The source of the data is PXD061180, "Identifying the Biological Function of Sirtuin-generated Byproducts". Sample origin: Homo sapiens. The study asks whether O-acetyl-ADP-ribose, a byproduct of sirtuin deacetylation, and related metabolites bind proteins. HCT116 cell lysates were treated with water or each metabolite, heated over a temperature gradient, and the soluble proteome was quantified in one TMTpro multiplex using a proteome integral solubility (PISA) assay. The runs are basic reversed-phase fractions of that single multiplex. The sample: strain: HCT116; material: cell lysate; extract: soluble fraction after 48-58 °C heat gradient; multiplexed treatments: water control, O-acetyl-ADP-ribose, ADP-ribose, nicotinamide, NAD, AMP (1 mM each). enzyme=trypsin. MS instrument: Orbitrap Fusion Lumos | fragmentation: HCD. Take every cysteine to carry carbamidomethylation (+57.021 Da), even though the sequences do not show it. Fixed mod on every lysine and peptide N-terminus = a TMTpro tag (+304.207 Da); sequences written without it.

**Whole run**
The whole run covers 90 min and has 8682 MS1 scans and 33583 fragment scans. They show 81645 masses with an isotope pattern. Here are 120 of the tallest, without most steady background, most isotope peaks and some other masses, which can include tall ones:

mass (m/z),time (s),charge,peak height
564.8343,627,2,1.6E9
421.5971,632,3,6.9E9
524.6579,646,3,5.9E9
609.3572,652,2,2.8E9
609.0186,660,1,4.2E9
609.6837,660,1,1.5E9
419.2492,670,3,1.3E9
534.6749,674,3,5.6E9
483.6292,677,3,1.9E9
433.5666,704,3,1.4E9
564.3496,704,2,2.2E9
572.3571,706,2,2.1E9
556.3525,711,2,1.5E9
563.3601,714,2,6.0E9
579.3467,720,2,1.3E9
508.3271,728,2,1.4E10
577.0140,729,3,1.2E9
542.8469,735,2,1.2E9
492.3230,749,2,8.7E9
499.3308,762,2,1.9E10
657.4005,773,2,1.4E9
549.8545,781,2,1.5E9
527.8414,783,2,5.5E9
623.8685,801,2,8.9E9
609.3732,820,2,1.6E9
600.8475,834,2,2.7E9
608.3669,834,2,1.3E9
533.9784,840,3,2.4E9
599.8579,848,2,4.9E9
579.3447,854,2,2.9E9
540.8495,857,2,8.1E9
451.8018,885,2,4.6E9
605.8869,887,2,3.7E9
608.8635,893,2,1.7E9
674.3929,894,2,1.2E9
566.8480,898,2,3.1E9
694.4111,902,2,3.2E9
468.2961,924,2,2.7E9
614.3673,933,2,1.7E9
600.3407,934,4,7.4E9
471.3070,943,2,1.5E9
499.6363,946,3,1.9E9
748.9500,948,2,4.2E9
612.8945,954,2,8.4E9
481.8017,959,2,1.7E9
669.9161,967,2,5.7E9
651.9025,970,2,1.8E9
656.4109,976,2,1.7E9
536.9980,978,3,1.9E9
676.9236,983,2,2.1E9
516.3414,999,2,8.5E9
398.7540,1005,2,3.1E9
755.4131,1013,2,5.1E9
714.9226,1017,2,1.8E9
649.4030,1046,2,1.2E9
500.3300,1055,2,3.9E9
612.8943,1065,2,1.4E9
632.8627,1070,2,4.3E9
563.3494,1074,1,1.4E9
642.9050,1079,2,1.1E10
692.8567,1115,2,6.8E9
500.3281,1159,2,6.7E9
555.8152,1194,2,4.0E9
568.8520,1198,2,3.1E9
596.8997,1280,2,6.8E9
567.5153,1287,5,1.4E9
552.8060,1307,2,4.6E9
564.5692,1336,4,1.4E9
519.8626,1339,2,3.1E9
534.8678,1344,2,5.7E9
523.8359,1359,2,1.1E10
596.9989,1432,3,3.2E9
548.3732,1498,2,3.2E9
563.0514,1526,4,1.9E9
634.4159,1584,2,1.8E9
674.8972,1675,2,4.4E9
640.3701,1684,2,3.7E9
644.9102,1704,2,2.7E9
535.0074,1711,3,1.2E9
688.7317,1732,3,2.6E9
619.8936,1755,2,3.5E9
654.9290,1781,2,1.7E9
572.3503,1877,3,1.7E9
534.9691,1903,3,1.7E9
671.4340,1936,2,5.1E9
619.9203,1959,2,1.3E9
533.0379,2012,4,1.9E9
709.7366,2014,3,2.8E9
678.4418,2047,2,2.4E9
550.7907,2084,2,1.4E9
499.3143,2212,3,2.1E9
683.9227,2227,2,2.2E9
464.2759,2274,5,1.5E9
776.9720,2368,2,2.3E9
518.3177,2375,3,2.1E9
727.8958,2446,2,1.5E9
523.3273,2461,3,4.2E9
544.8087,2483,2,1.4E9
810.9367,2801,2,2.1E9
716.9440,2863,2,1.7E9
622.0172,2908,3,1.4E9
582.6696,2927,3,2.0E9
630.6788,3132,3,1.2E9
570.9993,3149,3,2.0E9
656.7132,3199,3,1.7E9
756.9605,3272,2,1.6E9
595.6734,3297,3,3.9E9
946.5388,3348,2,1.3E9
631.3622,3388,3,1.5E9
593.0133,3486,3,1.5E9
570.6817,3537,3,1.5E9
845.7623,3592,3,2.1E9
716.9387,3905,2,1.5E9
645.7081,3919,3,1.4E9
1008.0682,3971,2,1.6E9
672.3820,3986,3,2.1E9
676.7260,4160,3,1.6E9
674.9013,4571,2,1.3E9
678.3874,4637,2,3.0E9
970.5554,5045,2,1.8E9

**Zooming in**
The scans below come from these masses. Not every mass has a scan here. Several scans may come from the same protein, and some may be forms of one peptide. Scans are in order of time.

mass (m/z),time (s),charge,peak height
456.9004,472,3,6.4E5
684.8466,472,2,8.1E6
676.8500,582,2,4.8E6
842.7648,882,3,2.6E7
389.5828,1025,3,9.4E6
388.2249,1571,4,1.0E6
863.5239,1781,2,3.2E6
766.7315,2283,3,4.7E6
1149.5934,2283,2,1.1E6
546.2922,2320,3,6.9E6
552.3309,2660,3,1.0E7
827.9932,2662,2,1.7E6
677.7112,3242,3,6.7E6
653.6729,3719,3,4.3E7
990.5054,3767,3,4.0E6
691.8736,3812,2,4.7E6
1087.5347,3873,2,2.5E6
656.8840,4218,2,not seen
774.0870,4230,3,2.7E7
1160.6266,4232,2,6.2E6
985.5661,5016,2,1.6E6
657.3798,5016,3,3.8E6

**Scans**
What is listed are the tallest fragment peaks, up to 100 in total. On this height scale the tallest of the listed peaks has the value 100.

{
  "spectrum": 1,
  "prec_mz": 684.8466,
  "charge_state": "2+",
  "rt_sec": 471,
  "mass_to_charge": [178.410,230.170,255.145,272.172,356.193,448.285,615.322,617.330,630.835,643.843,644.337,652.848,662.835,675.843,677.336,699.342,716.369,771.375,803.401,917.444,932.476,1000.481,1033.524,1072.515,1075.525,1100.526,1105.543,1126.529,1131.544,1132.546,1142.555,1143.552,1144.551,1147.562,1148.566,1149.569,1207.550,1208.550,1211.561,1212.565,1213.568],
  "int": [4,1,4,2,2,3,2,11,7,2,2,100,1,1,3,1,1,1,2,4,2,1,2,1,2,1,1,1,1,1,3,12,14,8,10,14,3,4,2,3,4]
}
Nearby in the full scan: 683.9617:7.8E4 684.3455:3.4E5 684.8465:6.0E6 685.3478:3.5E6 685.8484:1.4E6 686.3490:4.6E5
Best match: M(+15.99)NSTGGQTPR
Probability correct: 90%
Source protein: Protein IWS1 homolog (IWS1, Q96ST2)
Peaks accounted for: y2 at 272.17 | y6 at 615.32 | y7 at 716.37 | y8 at 803.40 | y9 at 917.44 | y2-NH3 at 255.15 | y3-NH3 at 356.19 | y7-NH3 at 699.34 | b7-CH4SO at 932.48 | b8-CH4SO at 1033.52 | prec-CH4SO++ at 652.85 | prec-H2O++ at 675.84

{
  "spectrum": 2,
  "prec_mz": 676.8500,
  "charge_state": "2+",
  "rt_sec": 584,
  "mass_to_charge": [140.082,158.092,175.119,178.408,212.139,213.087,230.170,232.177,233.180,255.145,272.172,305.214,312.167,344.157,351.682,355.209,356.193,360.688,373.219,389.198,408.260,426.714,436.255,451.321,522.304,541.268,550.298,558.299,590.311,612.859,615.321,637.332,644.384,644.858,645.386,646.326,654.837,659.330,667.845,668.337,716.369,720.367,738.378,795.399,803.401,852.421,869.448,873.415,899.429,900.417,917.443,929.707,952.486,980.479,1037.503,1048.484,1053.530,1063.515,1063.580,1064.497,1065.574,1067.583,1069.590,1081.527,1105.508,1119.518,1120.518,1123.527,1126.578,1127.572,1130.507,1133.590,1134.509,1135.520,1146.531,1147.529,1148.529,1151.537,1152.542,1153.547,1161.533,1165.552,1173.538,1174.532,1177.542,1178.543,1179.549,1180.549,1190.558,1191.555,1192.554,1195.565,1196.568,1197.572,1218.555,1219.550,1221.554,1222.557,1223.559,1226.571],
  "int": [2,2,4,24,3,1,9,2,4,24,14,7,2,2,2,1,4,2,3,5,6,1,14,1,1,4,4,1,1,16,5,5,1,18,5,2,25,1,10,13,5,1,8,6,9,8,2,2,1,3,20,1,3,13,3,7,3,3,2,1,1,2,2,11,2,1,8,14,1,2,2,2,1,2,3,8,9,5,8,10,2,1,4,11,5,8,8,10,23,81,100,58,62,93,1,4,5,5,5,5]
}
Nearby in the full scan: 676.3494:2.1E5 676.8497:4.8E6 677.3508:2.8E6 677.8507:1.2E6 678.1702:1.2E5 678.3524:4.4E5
Against scan 1, this peptide measures about 15.99 Da lighter. Recurring here: that scan's y2, y6, y7, y8 and y9.
Best match: MNSTGGQTPR
Probability correct: 99%
Source protein: Protein IWS1 homolog (IWS1, Q96ST2)
Peaks accounted for: y1 at 175.12 | y2 at 272.17 | y3 at 373.22 | y5 at 558.30 | y6 at 615.32 | y7 at 716.37 | y8 at 803.40 | y9 at 917.44 | b1 at 436.26 | b2 at 550.30 | b3 at 637.33 | b4 at 738.38 | b5 at 795.40 | b6 at 852.42 | b7 at 980.48 | b8 at 1081.53 | y1-NH3 at 158.09 | y2-NH3 at 255.15 | y3-H2O at 355.21 | y3-NH3 at 356.19 | y5-NH3 at 541.27 | y9-H2O at 899.43 | y9-NH3 at 900.42 | b4-H2O at 720.37 | b8-H2O at 1063.52 | b8-NH3 at 1064.50 | a1 at 408.26 | a2 at 522.30 | a7 at 952.49 | a8 at 1053.53 | prec-H2O++ at 667.85 | prec-NH3++ at 668.34 | internal TGGQ at 344.16 | intact tag at 305.21

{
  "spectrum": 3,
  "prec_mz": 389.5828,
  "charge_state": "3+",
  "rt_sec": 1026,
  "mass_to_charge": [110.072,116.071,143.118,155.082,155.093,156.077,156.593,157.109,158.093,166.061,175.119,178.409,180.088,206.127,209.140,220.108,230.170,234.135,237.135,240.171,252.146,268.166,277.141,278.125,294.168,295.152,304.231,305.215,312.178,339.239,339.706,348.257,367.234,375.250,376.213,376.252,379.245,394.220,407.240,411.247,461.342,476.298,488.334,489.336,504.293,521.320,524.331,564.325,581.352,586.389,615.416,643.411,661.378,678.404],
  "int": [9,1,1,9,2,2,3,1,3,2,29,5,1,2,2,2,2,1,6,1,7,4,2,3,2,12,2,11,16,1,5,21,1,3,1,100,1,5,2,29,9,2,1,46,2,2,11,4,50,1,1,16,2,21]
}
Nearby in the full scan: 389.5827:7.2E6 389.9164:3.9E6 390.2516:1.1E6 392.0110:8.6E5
Best match: ALPGIVHR
Probability correct: 99%
Source protein: RNA-splicing ligase RtcB homolog (RTCB, Q9Y3I0)
Peaks accounted for: y1 at 175.12 | y2 at 312.18 | y2++ at 156.59 | y3 at 411.25 | y3++ at 206.13 | y4 at 524.33 | y5 at 581.35 | y6 at 678.40 | y6++ at 339.71 | b1 at 376.25 | b2 at 489.34 | b3 at 586.39 | b4 at 643.41 | y1-H2O at 157.11 | y1-NH3 at 158.09 | y2-H2O at 294.17 | y2-NH3 at 295.15 | y3-NH3 at 394.22 | y5-NH3 at 564.33 | y6-NH3 at 661.38 | a1 at 348.26 | a2 at 461.34 | a4 at 615.42 | internal PG at 155.08 | internal VH-CO at 209.14 | internal VH at 237.14 | internal LPG at 268.17 | internal PGIV at 367.23 | internal GIVH at 407.24 | internal PGIVH at 504.29 | immonium H at 110.07 | intact tag at 305.22

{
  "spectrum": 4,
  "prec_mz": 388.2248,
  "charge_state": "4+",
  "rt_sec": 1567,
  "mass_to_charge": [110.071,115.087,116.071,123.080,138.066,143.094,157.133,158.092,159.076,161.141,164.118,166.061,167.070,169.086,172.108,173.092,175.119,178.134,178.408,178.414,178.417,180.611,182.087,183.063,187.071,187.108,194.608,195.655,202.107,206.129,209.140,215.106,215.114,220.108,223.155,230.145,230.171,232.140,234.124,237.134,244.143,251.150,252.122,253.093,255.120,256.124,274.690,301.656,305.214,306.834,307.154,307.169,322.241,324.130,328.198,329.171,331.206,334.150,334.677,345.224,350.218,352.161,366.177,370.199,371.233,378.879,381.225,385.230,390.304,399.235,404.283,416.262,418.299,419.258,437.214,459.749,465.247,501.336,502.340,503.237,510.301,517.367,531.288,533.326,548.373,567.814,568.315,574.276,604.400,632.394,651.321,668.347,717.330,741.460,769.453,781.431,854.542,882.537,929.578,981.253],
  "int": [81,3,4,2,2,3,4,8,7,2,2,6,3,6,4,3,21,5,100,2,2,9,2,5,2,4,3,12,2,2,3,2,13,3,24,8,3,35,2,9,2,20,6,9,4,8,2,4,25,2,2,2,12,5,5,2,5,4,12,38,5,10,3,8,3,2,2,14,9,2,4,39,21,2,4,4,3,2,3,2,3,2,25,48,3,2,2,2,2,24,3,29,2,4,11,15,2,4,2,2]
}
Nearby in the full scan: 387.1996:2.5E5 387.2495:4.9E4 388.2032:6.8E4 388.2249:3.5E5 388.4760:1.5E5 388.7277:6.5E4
Best match: IDVHLHDALGR
Probability correct: 99%
Source protein: Threonine--tRNA ligase, mitochondrial (TARS2, Q9BW92)
Peaks accounted for: y1 at 175.12 | y2 at 232.14 | y3 at 345.22 | y4 at 416.26 | y5 at 531.29 | y6 at 668.35 | y6++ at 334.68 | y7 at 781.43 | y8++ at 459.75 | y8+++ at 306.83 | b1 at 418.30 | b2 at 533.33 | b3 at 632.39 | b4 at 769.45 | b4++ at 385.23 | b5 at 882.54 | b6++ at 510.30 | b7++ at 567.81 | b7+++ at 378.88 | y1-NH3 at 158.09 | y2-NH3 at 215.11 | y3-NH3 at 328.20 | y4-NH3 at 399.24 | y6-NH3 at 651.32 | a1 at 390.30 | a3 at 604.40 | a4 at 741.46 | a5 at 854.54 | internal DA-CO at 159.08 | internal DA at 187.07 | internal VH-CO at 209.14 | internal HL-CO at 223.16 | internal VH at 237.13 | internal HL at 251.15 | internal HD at 253.09 | internal HDA at 324.13 | internal VHL at 350.22 | internal DVH at 352.16 | internal LHD at 366.18 | internal LHDA at 437.21 | internal DVHL at 465.25 | internal HLHD at 503.24 | immonium H at 110.07 | intact tag at 305.21 | b7++ 13C at 568.32

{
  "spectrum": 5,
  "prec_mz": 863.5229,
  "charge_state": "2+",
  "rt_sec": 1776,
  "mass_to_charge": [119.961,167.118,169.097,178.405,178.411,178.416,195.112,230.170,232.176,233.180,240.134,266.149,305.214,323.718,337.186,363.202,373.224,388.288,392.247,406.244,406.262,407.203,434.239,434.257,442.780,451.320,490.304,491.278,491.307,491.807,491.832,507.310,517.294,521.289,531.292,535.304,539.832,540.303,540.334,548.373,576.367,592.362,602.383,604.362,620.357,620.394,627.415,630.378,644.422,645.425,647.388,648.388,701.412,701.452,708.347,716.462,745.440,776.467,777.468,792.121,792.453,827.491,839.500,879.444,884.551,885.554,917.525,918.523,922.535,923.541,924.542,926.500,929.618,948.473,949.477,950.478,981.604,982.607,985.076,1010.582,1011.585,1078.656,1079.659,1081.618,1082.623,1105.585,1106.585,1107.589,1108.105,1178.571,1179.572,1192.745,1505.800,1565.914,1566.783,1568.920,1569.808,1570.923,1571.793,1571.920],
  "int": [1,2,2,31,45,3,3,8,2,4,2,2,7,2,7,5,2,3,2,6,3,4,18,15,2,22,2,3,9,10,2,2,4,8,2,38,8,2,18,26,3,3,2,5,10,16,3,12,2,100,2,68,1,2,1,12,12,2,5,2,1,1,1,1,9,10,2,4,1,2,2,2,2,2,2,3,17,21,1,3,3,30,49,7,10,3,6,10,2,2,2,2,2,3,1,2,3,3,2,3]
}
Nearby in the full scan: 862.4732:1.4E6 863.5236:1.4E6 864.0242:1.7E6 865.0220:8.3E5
Best match: ETLPPPAAPPK
Probability correct: 99%
Source protein: Ras-associated and pleckstrin homology domains-containing protein 1 (RAPH1, Q70E73)
Peaks accounted for: y1 at 451.32 | y2 at 548.37 | y3 at 645.43 | y4 at 716.46 | y6 at 884.55 | y6++ at 442.78 | y7 at 981.60 | y7++ at 491.31 | y8 at 1078.66 | y8++ at 539.83 | b1 at 434.26 | b2 at 535.30 | b3 at 648.39 | b4 at 745.44 | b7 at 1010.58 | b8 at 1081.62 | y3-H2O at 627.42 | b2-H2O at 517.29 | b3-H2O at 630.38 | a1 at 406.26 | a2 at 507.31 | a3 at 620.39 | internal PP-CO at 167.12 | internal PA at 169.10 | internal PP at 195.11 | internal PAA at 240.13 | internal PPA at 266.15 | internal PPAA at 337.19 | internal PPPA at 363.20 | internal PPPAA at 434.24 | internal PPPAAP at 531.29 | intact tag at 305.21 | y7++ 13C at 491.81 | y6 13C at 885.55 | b7 13C at 1011.59

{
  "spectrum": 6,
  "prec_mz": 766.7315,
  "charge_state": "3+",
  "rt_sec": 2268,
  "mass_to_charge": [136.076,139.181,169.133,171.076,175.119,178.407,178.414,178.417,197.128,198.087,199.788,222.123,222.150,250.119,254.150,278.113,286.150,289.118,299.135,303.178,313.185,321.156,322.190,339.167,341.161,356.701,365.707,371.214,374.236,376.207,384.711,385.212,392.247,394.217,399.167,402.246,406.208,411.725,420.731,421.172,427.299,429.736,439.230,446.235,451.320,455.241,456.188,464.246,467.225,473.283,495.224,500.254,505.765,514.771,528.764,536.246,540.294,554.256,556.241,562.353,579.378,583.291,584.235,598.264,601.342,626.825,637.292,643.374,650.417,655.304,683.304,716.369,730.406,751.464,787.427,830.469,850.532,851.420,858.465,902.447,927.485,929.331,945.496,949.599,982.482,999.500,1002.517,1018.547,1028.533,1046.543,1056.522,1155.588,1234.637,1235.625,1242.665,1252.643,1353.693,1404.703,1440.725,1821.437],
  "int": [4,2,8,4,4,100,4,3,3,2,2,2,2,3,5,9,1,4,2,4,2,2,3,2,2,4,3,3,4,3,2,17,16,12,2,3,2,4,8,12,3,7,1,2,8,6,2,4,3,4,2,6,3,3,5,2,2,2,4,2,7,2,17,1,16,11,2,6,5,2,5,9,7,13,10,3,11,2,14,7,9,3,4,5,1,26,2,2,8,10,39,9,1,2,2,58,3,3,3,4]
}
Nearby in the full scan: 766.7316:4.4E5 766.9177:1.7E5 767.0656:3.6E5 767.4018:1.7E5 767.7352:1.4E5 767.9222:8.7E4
Best match: SPPGSGASTPVGPWDQAVQR
Probability correct: 99%
Source protein: Protein phosphatase Slingshot homolog 3 (SSH3, Q8TE77)
Peaks accounted for: y1 at 175.12 | y2 at 303.18 | y3 at 402.25 | y4 at 473.28 | y5 at 601.34 | y6 at 716.37 | y7 at 902.45 | y8 at 999.50 | y8++ at 500.25 | y9 at 1056.52 | y9++ at 528.76 | y10 at 1155.59 | y11 at 1252.64 | y11++ at 626.83 | y12 at 1353.69 | y13 at 1440.73 | b1 at 392.25 | b4 at 643.37 | b5 at 730.41 | b6 at 787.43 | b7 at 858.47 | b8 at 945.50 | b9 at 1046.54 | b11 at 1242.67 | y2-NH3 at 286.15 | y8-NH3 at 982.48 | y11-H2O at 1234.64 | y11-NH3 at 1235.63 | b8-H2O at 927.49 | b9-H2O at 1028.53 | a7 at 830.47 | a9 at 1018.55 | internal PV-CO at 169.13 | internal PV at 197.13 | internal PVG at 254.15 | internal PGSG at 299.14 | internal PPGS at 339.17 | internal GPW at 341.16 | internal PWD at 399.17 | internal GPWD at 456.19 | internal PPGSGA at 467.23 | internal PWDQA at 598.26

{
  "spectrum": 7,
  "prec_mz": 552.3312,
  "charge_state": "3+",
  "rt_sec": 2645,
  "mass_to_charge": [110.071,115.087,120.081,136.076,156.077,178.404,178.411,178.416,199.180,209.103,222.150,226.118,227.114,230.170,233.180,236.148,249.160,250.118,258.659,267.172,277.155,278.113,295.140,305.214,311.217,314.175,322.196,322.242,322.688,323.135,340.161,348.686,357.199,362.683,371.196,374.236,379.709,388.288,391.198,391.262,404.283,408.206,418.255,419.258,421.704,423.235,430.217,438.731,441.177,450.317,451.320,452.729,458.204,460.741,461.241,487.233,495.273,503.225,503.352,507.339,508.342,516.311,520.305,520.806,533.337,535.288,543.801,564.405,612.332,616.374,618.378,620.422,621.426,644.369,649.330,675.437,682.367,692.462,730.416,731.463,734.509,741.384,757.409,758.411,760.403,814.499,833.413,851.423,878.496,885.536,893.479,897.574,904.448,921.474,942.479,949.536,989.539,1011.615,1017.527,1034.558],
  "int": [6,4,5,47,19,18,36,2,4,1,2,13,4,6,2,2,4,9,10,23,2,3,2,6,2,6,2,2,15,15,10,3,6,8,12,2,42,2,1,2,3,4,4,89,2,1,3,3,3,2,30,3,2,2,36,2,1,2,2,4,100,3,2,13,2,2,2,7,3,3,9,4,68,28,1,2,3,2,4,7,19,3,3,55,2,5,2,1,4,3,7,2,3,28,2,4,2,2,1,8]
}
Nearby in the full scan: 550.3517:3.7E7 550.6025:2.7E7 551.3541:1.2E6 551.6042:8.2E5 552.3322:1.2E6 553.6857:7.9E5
Best match: NPQNYLLGK
Probability correct: 99%
Source protein: Ras-associated and pleckstrin homology domains-containing protein 1 (RAPH1, Q70E73)
Peaks accounted for: y1 at 451.32 | y2 at 508.34 | y3 at 621.43 | y3++ at 311.22 | y4 at 734.51 | y5 at 897.57 | y6 at 1011.62 | b1 at 419.26 | b2 at 516.31 | b3 at 644.37 | b4 at 758.41 | b5 at 921.47 | b6 at 1034.56 | b4-NH3 at 741.38 | b5-NH3 at 904.45 | b6-NH3 at 1017.53 | a1 at 391.26 | a3 at 616.37 | a4 at 730.42 | a5 at 893.48 | internal PQ at 226.12 | internal YL-CO at 249.16 | internal NY-CO at 250.12 | internal YL at 277.16 | internal NY at 278.11 | internal PQN at 340.16 | internal NYL at 391.20 | internal PQNY at 503.23 | immonium Y at 136.08 | intact tag at 305.21

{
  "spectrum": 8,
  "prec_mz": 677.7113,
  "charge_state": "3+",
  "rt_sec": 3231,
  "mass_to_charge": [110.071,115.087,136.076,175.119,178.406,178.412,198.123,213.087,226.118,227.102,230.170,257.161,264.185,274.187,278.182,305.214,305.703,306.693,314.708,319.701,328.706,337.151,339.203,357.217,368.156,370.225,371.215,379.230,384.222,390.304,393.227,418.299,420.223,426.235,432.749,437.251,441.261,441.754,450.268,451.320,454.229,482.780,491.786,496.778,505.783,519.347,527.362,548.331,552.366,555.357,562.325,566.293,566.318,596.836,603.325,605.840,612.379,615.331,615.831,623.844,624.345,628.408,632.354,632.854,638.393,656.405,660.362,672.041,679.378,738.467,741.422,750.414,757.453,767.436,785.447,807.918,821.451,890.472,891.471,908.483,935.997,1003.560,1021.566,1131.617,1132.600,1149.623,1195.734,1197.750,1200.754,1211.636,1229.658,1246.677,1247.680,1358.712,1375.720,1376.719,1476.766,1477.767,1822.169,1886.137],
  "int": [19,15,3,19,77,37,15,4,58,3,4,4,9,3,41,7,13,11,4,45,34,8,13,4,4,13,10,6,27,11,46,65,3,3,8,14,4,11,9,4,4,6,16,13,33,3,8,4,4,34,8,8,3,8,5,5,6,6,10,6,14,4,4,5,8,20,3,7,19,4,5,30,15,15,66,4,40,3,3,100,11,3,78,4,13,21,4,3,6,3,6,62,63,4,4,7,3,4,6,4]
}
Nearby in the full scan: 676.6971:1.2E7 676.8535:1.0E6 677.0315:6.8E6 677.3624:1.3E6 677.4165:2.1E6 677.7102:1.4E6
Best match: IHTEPQLSAALEYVR
Probability correct: 99%
Source protein: Glutamine--tRNA ligase (QARS1, P47897)
Peaks accounted for: y1 at 175.12 | y2 at 274.19 | y3 at 437.25 | y4 at 566.29 | y5 at 679.38 | y6 at 750.41 | y7 at 821.45 | y8 at 908.48 | y9 at 1021.57 | y10 at 1149.62 | y11 at 1246.68 | y11++ at 623.84 | y12 at 1375.72 | y13 at 1476.77 | b1 at 418.30 | b2 at 555.36 | b2++ at 278.18 | b3 at 656.41 | b3++ at 328.71 | b4 at 785.45 | b4++ at 393.23 | b5++ at 441.75 | b6++ at 505.78 | b7++ at 562.33 | b8++ at 605.84 | y2-NH3 at 257.16 | y3-NH3 at 420.22 | y8-H2O at 890.47 | y9-H2O at 1003.56 | y10-H2O at 1131.62 | y10-NH3 at 1132.60 | y11-NH3 at 1229.66 | y11-NH3++ at 615.33 | b3-H2O at 638.39 | b3-H2O++ at 319.70 | b4-H2O at 767.44 | b4-H2O++ at 384.22 | b5-H2O++ at 432.75 | b6-H2O++ at 496.78 | b8-H2O++ at 596.84 | b9-H2O++ at 632.35 | a1 at 390.30 | a2 at 527.36 | a3 at 628.41 | a4 at 757.45 | prec-NH3+++ at 672.04 | internal PQ-CO at 198.12 | internal PQ at 226.12 | internal EP at 227.10 | internal PQL at 339.20 | internal HTE at 368.16 | internal PQLS at 426.24 | immonium H at 110.07 | immonium Y at 136.08 | intact tag at 305.21 | b9-H2O++ 13C at 632.85 | y8-H2O 13C at 891.47 | y11 13C at 1247.68 | y13 13C at 1477.77

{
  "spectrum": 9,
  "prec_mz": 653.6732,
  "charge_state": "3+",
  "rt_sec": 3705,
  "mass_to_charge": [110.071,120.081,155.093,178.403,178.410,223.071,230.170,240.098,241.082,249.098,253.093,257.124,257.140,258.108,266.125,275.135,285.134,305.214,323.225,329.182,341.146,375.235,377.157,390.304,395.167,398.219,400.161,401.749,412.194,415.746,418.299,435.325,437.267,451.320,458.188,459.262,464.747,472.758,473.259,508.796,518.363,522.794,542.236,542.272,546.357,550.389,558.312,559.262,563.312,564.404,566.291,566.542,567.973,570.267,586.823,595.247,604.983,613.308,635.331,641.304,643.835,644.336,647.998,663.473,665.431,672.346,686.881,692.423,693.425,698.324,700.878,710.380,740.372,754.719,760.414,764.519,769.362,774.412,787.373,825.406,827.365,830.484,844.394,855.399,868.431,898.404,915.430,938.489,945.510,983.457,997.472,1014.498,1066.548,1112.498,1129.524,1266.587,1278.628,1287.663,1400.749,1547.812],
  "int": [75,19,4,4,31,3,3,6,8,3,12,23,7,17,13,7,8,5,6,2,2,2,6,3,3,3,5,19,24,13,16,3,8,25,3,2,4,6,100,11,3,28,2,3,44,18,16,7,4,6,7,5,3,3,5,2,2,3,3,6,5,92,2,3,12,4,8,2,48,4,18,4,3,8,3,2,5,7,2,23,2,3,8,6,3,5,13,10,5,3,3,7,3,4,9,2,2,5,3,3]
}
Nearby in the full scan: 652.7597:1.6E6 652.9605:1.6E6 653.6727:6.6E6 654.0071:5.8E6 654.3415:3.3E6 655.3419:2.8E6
Best match: LQFHDVAGDIFHQQ
Probability correct: 99%
Source protein: Glucose-6-phosphate 1-dehydrogenase (G6PD, P11413)
Peaks accounted for: y2 at 275.14 | y3 at 412.19 | y4 at 559.26 | y5 at 672.35 | y6 at 787.37 | y7 at 844.39 | y8 at 915.43 | y9 at 1014.50 | y10 at 1129.52 | y11 at 1266.59 | b1 at 418.30 | b2 at 546.36 | b3 at 693.43 | b4 at 830.48 | b4++ at 415.75 | b5 at 945.51 | b5++ at 473.26 | b6++ at 522.79 | b7++ at 558.31 | b8++ at 586.82 | b9 at 1287.66 | b9++ at 644.34 | b10 at 1400.75 | b10++ at 700.88 | b11 at 1547.81 | b11++ at 774.41 | y2-H2O at 257.12 | y2-NH3 at 258.11 | y3-NH3 at 395.17 | y4-NH3 at 542.24 | y6-H2O at 769.36 | y7-NH3 at 827.37 | y8-NH3 at 898.40 | y9-NH3 at 997.47 | y10-NH3 at 1112.50 | y12-H2O++ at 698.32 | b5-NH3++ at 464.75 | b9-H2O++ at 635.33 | a1 at 390.30 | a2 at 518.36 | a3 at 665.43 | prec-NH3+++ at 648.00 | internal HD at 253.09 | internal FH-CO at 257.14 | internal HQ at 266.13 | internal FH at 285.13 | internal IFH at 398.22 | internal FHD at 400.16 | immonium H at 110.07 | immonium F at 120.08 | intact tag at 305.21

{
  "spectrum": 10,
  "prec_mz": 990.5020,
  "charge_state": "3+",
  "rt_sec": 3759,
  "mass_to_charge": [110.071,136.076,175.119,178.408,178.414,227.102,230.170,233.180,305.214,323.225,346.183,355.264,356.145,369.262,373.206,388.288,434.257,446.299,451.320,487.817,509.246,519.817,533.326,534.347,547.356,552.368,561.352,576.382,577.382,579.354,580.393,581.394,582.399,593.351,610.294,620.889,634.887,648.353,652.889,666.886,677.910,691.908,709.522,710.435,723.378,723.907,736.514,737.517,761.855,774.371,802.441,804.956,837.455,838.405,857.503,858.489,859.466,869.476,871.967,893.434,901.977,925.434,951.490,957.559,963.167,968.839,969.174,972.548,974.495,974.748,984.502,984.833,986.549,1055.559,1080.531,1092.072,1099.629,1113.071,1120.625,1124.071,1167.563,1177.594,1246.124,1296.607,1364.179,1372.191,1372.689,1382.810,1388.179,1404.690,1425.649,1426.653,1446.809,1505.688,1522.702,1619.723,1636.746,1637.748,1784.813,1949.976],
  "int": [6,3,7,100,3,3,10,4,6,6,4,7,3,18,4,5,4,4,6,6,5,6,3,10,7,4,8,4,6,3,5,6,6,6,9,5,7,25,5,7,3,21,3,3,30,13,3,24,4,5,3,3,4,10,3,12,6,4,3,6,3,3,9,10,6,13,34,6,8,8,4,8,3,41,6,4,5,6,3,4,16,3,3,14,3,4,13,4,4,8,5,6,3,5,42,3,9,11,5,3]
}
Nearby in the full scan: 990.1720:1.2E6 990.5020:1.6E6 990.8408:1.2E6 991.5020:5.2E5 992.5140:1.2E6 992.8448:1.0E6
Best match: KPGM(+15.99)FFNPEESELDLTYGNR selected as M+1
Probability correct: 70%
Close rivals: KPGM(+15.99)FFN(+0.98)PEESELDLTYGNR (15%)
Deamidation and a 13C precursor both add about 1 Da.
Source protein: Glucose-6-phosphate 1-dehydrogenase (G6PD, P11413)
Peaks accounted for, taking the likeliest candidate: y1 at 175.12 | y3 at 346.18 | y4 at 509.25 | y5 at 610.29 | y6 at 723.38 | y7 at 838.41 | y8 at 951.49 | y9 at 1080.53 | y10 at 1167.56 | y11 at 1296.61 | y12 at 1425.65 | y13 at 1522.70 | y13++ at 761.86 | y14 at 1636.75 | b1 at 737.52 | b1++ at 369.26 | b3++ at 446.30 | b4++ at 519.82 | b5++ at 593.35 | b6++ at 666.89 | b7 at 1446.81 | b7++ at 723.91 | y13-NH3 at 1505.69 | y14-NH3 at 1619.72 | b7-CH4SO at 1382.81 | a1 at 709.52 | prec-CH4SO+++ at 968.84 | prec-NH3+++ at 984.50 | internal PEE at 356.15 | immonium Y at 136.08 | intact tag at 305.21 | prec-CH4SO+++ 13C at 969.17 | prec-NH3+++ 13C at 984.83 | y12 13C at 1426.65 | y14 13C at 1637.75

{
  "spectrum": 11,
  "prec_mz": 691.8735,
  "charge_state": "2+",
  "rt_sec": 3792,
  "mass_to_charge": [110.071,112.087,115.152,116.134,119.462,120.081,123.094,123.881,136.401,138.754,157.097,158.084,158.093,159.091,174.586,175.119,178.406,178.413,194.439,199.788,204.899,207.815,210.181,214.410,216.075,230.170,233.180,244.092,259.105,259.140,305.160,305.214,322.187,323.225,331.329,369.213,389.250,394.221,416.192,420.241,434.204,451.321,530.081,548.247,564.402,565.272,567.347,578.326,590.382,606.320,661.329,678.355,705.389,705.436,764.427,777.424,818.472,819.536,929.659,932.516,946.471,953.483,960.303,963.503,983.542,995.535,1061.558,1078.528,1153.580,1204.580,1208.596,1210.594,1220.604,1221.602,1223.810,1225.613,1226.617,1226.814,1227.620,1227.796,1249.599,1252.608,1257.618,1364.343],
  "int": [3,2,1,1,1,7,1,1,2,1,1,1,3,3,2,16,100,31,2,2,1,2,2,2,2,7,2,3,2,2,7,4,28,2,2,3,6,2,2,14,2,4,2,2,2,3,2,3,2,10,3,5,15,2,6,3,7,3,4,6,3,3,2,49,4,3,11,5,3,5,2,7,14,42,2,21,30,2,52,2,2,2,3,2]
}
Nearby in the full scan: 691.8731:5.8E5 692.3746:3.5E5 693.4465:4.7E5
Best match: DWVLNEFR
Probability correct: 99%
Source protein: Probable ATP-dependent RNA helicase DDX17 (DDX17, Q92841)
Peaks accounted for: y1 at 175.12 | y2 at 322.19 | y4 at 565.27 | y5 at 678.36 | y6 at 777.42 | y7 at 963.50 | b1 at 420.24 | b2 at 606.32 | b3 at 705.39 | b4 at 818.47 | b5 at 932.52 | b6 at 1061.56 | y1-NH3 at 158.09 | y2-NH3 at 305.16 | y3-NH3 at 434.20 | y4-NH3 at 548.25 | y5-NH3 at 661.33 | y7-NH3 at 946.47 | a2 at 578.33 | immonium R-NH3 at 112.09 | immonium F at 120.08 | immonium W at 159.09 | intact tag at 305.21

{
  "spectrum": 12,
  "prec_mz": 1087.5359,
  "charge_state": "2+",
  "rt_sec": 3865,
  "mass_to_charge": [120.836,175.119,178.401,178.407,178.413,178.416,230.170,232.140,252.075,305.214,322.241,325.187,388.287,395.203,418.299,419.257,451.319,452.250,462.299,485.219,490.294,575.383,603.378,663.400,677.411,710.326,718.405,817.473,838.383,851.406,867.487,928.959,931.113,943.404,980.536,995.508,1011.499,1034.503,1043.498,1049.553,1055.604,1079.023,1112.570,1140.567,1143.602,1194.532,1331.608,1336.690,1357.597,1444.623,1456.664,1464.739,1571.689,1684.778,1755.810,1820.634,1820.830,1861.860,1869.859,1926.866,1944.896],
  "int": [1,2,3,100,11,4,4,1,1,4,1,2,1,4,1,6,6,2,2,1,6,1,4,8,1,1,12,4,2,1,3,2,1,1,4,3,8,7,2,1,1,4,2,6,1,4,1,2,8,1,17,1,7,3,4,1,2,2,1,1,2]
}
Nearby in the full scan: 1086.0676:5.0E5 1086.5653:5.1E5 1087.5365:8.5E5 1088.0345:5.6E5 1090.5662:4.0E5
Best match: NALDVYCPVQWEYGR
Probability correct: 99%
Source protein: Glutamine--tRNA ligase (QARS1, P47897)
Peaks accounted for: y1 at 175.12 | y2 at 232.14 | y3 at 395.20 | y5 at 710.33 | y6 at 838.38 | y8 at 1034.50 | y9 at 1194.53 | y10 at 1357.60 | y11 at 1456.66 | y12 at 1571.69 | y13 at 1684.78 | y14 at 1755.81 | b1 at 419.26 | b2 at 490.29 | b3 at 603.38 | b4 at 718.41 | b5 at 817.47 | b6 at 980.54 | b7 at 1140.57 | b9 at 1336.69 | b10 at 1464.74 | a2 at 462.30 | a3 at 575.38 | a7 at 1112.57 | prec-NH3++ at 1079.02 | internal PVQ at 325.19 | internal CPVQ at 485.22 | intact tag at 305.21

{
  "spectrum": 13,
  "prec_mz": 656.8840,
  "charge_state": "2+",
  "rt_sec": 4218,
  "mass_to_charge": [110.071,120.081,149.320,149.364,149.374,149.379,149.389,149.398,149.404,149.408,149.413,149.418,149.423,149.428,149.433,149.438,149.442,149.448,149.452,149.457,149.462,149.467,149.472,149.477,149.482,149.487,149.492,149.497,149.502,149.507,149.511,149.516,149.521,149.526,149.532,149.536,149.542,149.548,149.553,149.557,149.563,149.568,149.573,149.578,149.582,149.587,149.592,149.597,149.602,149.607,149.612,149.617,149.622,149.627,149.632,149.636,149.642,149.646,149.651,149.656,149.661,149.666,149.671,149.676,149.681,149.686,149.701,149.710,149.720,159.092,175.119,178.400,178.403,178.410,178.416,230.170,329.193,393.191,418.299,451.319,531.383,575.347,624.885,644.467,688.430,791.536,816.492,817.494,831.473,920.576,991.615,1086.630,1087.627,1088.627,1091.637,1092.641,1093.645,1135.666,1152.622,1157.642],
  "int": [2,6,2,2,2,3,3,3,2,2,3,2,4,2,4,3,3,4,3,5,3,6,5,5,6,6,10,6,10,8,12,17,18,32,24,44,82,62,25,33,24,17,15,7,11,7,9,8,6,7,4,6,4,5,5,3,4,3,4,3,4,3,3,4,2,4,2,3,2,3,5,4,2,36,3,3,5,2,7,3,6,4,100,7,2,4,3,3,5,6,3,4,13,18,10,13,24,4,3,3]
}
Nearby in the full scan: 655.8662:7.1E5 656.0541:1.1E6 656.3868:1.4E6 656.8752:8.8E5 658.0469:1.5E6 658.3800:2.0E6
Best match: LLLFEAM(+15.99)R
Probability correct: 80%
Source protein: Glutamine--tRNA ligase (QARS1, P47897), if the peptide is right
Peaks accounted for: y1 at 175.12 | y3 at 393.19 | b1 at 418.30 | b2 at 531.38 | b3 at 644.47 | b4 at 791.54 | b5 at 920.58 | b6 at 991.62 | y3-CH4SO at 329.19 | y7-CH4SO at 831.47 | prec-CH4SO++ at 624.89 | immonium F at 120.08

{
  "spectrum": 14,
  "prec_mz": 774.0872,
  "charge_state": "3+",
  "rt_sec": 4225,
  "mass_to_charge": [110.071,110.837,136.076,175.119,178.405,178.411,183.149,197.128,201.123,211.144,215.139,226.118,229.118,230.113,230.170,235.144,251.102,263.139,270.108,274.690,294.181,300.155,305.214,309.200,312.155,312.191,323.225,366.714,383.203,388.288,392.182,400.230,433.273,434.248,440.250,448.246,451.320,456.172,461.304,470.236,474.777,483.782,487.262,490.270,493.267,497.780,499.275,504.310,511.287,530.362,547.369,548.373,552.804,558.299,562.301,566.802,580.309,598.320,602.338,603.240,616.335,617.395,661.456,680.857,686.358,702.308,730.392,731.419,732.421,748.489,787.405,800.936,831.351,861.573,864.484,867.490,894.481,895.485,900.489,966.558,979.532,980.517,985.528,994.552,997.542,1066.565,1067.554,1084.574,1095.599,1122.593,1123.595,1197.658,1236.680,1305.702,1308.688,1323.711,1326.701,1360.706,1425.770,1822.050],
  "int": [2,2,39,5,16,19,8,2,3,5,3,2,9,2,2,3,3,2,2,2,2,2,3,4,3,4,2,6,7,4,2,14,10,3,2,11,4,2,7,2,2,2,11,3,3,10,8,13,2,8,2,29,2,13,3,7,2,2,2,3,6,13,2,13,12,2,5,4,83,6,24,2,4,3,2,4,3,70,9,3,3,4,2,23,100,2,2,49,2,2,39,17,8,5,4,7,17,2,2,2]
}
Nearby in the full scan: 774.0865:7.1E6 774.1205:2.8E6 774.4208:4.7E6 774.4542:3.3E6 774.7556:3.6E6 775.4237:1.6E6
Best match: QALDYVELSPLTQASPQR
Probability correct: 99%
Source protein: TRIO and F-actin-binding protein (TRIOBP, Q9H2D6)
Peaks accounted for: y1 at 175.12 | y3 at 400.23 | y4 at 487.26 | y5 at 558.30 | y6 at 686.36 | y7 at 787.41 | y8 at 900.49 | y9 at 997.54 | y9++ at 499.28 | y10 at 1084.57 | y11 at 1197.66 | y12 at 1326.70 | y13 at 1425.77 | b1 at 433.27 | b2 at 504.31 | b3 at 617.40 | b4 at 732.42 | b5 at 895.49 | b6 at 994.55 | b7 at 1123.60 | b8 at 1236.68 | b9 at 1323.71 | y3-NH3 at 383.20 | y4-NH3 at 470.24 | y9-H2O at 979.53 | y9-NH3 at 980.52 | y9-H2O++ at 490.27 | y10-H2O at 1066.57 | y10-NH3 at 1067.55 | y12-H2O at 1308.69 | b9-H2O at 1305.70 | a5 at 867.49 | a6 at 966.56 | a7 at 1095.60 | internal PL-CO at 183.15 | internal LT-H2O at 197.13 | internal LS at 201.12 | internal PL at 211.14 | internal LT at 215.14 | internal PQ at 226.12 | internal LD at 229.12 | internal TQ at 230.11 | internal YV-CO at 235.14 | internal YV at 263.14 | internal PLT-H2O at 294.18 | internal ALD at 300.16 | internal PLT at 312.19 | internal LDY at 392.18 | internal PLTQ at 440.25 | internal PLTQA at 511.29 | internal PLTQAS at 598.32 | immonium Y at 136.08 | intact tag at 305.21

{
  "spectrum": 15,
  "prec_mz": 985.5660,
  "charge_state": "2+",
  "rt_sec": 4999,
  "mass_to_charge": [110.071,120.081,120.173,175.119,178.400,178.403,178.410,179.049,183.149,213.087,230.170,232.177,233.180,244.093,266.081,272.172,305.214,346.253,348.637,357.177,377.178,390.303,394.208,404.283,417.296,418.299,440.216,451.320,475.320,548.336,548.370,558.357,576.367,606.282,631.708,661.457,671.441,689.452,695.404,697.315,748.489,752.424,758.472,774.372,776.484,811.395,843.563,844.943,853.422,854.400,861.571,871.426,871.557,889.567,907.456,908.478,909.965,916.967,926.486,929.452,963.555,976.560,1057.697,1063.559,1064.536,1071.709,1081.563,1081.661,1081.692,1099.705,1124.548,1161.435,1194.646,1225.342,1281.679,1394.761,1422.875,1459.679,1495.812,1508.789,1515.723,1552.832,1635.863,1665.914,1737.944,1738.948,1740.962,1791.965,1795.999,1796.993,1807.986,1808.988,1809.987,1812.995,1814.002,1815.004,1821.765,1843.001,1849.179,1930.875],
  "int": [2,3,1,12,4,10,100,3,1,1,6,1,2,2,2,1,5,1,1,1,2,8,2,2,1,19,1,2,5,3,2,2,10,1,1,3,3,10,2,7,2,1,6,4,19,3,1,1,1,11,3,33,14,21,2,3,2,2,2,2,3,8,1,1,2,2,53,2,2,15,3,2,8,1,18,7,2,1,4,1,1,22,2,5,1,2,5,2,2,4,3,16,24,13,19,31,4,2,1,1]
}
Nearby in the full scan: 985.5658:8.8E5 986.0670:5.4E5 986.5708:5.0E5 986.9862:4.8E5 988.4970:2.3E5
Best match: LGTLSLPLPPAQTSDR
Probability correct: 99%
Source protein: DNA-directed RNA polymerase I subunit RPA49 (POLR1E, Q9GZS1)
Peaks accounted for: y1 at 175.12 | y3 at 377.18 | y5 at 606.28 | y7 at 774.37 | y8 at 871.43 | y10 at 1081.56 | y11 at 1194.65 | y12 at 1281.68 | y13 at 1394.76 | y14 at 1495.81 | y15 at 1552.83 | b1 at 418.30 | b2 at 475.32 | b3 at 576.37 | b4 at 689.45 | b5 at 776.48 | b6 at 889.57 | b8 at 1099.71 | b15 at 1796.00 | y8-H2O at 853.42 | y8-NH3 at 854.40 | y10-H2O at 1063.56 | y10-NH3 at 1064.54 | b3-H2O at 558.36 | b4-H2O at 671.44 | b5-H2O at 758.47 | b6-H2O at 871.56 | b8-H2O at 1081.69 | a1 at 390.30 | a3 at 548.37 | a4 at 661.46 | a5 at 748.49 | a6 at 861.57 | a8 at 1071.71 | prec-H2O++ at 976.56 | internal PPAQ at 394.21 | intact tag at 305.21 | b15 13C at 1796.99

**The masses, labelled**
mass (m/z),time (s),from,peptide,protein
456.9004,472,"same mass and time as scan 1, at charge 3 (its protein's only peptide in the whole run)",M(+15.99)NSTGGQTPR,IWS1 (rests on one peptide)
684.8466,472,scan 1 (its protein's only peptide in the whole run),M(+15.99)NSTGGQTPR,IWS1 (rests on one peptide)
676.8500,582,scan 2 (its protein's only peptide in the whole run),MNSTGGQTPR,IWS1 (rests on one peptide)
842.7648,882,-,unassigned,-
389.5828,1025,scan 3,ALPGIVHR,RTCB
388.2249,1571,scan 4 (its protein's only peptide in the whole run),IDVHLHDALGR,TARS2 (rests on one peptide)
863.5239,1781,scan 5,ETLPPPAAPPK,RAPH1
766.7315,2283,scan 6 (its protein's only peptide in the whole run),SPPGSGASTPVGPWDQAVQR,SSH3 (rests on one peptide)
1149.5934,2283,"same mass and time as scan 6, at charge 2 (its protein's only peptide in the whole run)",SPPGSGASTPVGPWDQAVQR,SSH3 (rests on one peptide)
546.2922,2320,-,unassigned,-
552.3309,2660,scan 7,NPQNYLLGK,RAPH1
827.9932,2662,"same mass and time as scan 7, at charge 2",NPQNYLLGK,RAPH1
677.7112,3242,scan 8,IHTEPQLSAALEYVR,QARS1
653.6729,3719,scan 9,LQFHDVAGDIFHQQ,G6PD
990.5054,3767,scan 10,KPGM(+15.99)FFNPEESELDLTYGNR selected as M+1 (uncertain),G6PD
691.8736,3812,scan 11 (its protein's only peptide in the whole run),DWVLNEFR,DDX17 (rests on one peptide)
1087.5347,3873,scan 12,NALDVYCPVQWEYGR,QARS1
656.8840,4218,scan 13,LLLFEAM(+15.99)R (uncertain),"QARS1, if the peptide is right"
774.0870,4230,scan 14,QALDYVELSPLTQASPQR,TRIOBP
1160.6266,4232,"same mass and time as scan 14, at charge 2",QALDYVELSPLTQASPQR,TRIOBP
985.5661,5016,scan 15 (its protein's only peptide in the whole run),LGTLSLPLPPAQTSDR,POLR1E (rests on one peptide)
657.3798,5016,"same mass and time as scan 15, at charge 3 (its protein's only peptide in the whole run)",LGTLSLPLPPAQTSDR,POLR1E (rests on one peptide)

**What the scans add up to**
- Scans 5 and 7: 2 peptides of Ras-associated and pleckstrin homology domains-containing protein 1 (RAPH1, Q70E73). These scans cover residues 362-370 and 1016-1026 of its 1250 residues.
- Scans 8 and 12: 2 peptides of Glutamine--tRNA ligase (QARS1, P47897). These scans cover residues 81-95 and 472-486 of its 775 residues. Scan 13 may belong here too.
- Scans 9 and 10: 2 peptides of Glucose-6-phosphate 1-dehydrogenase (G6PD, P11413). These scans cover residues 371-384 and 408-427 of its 515 residues.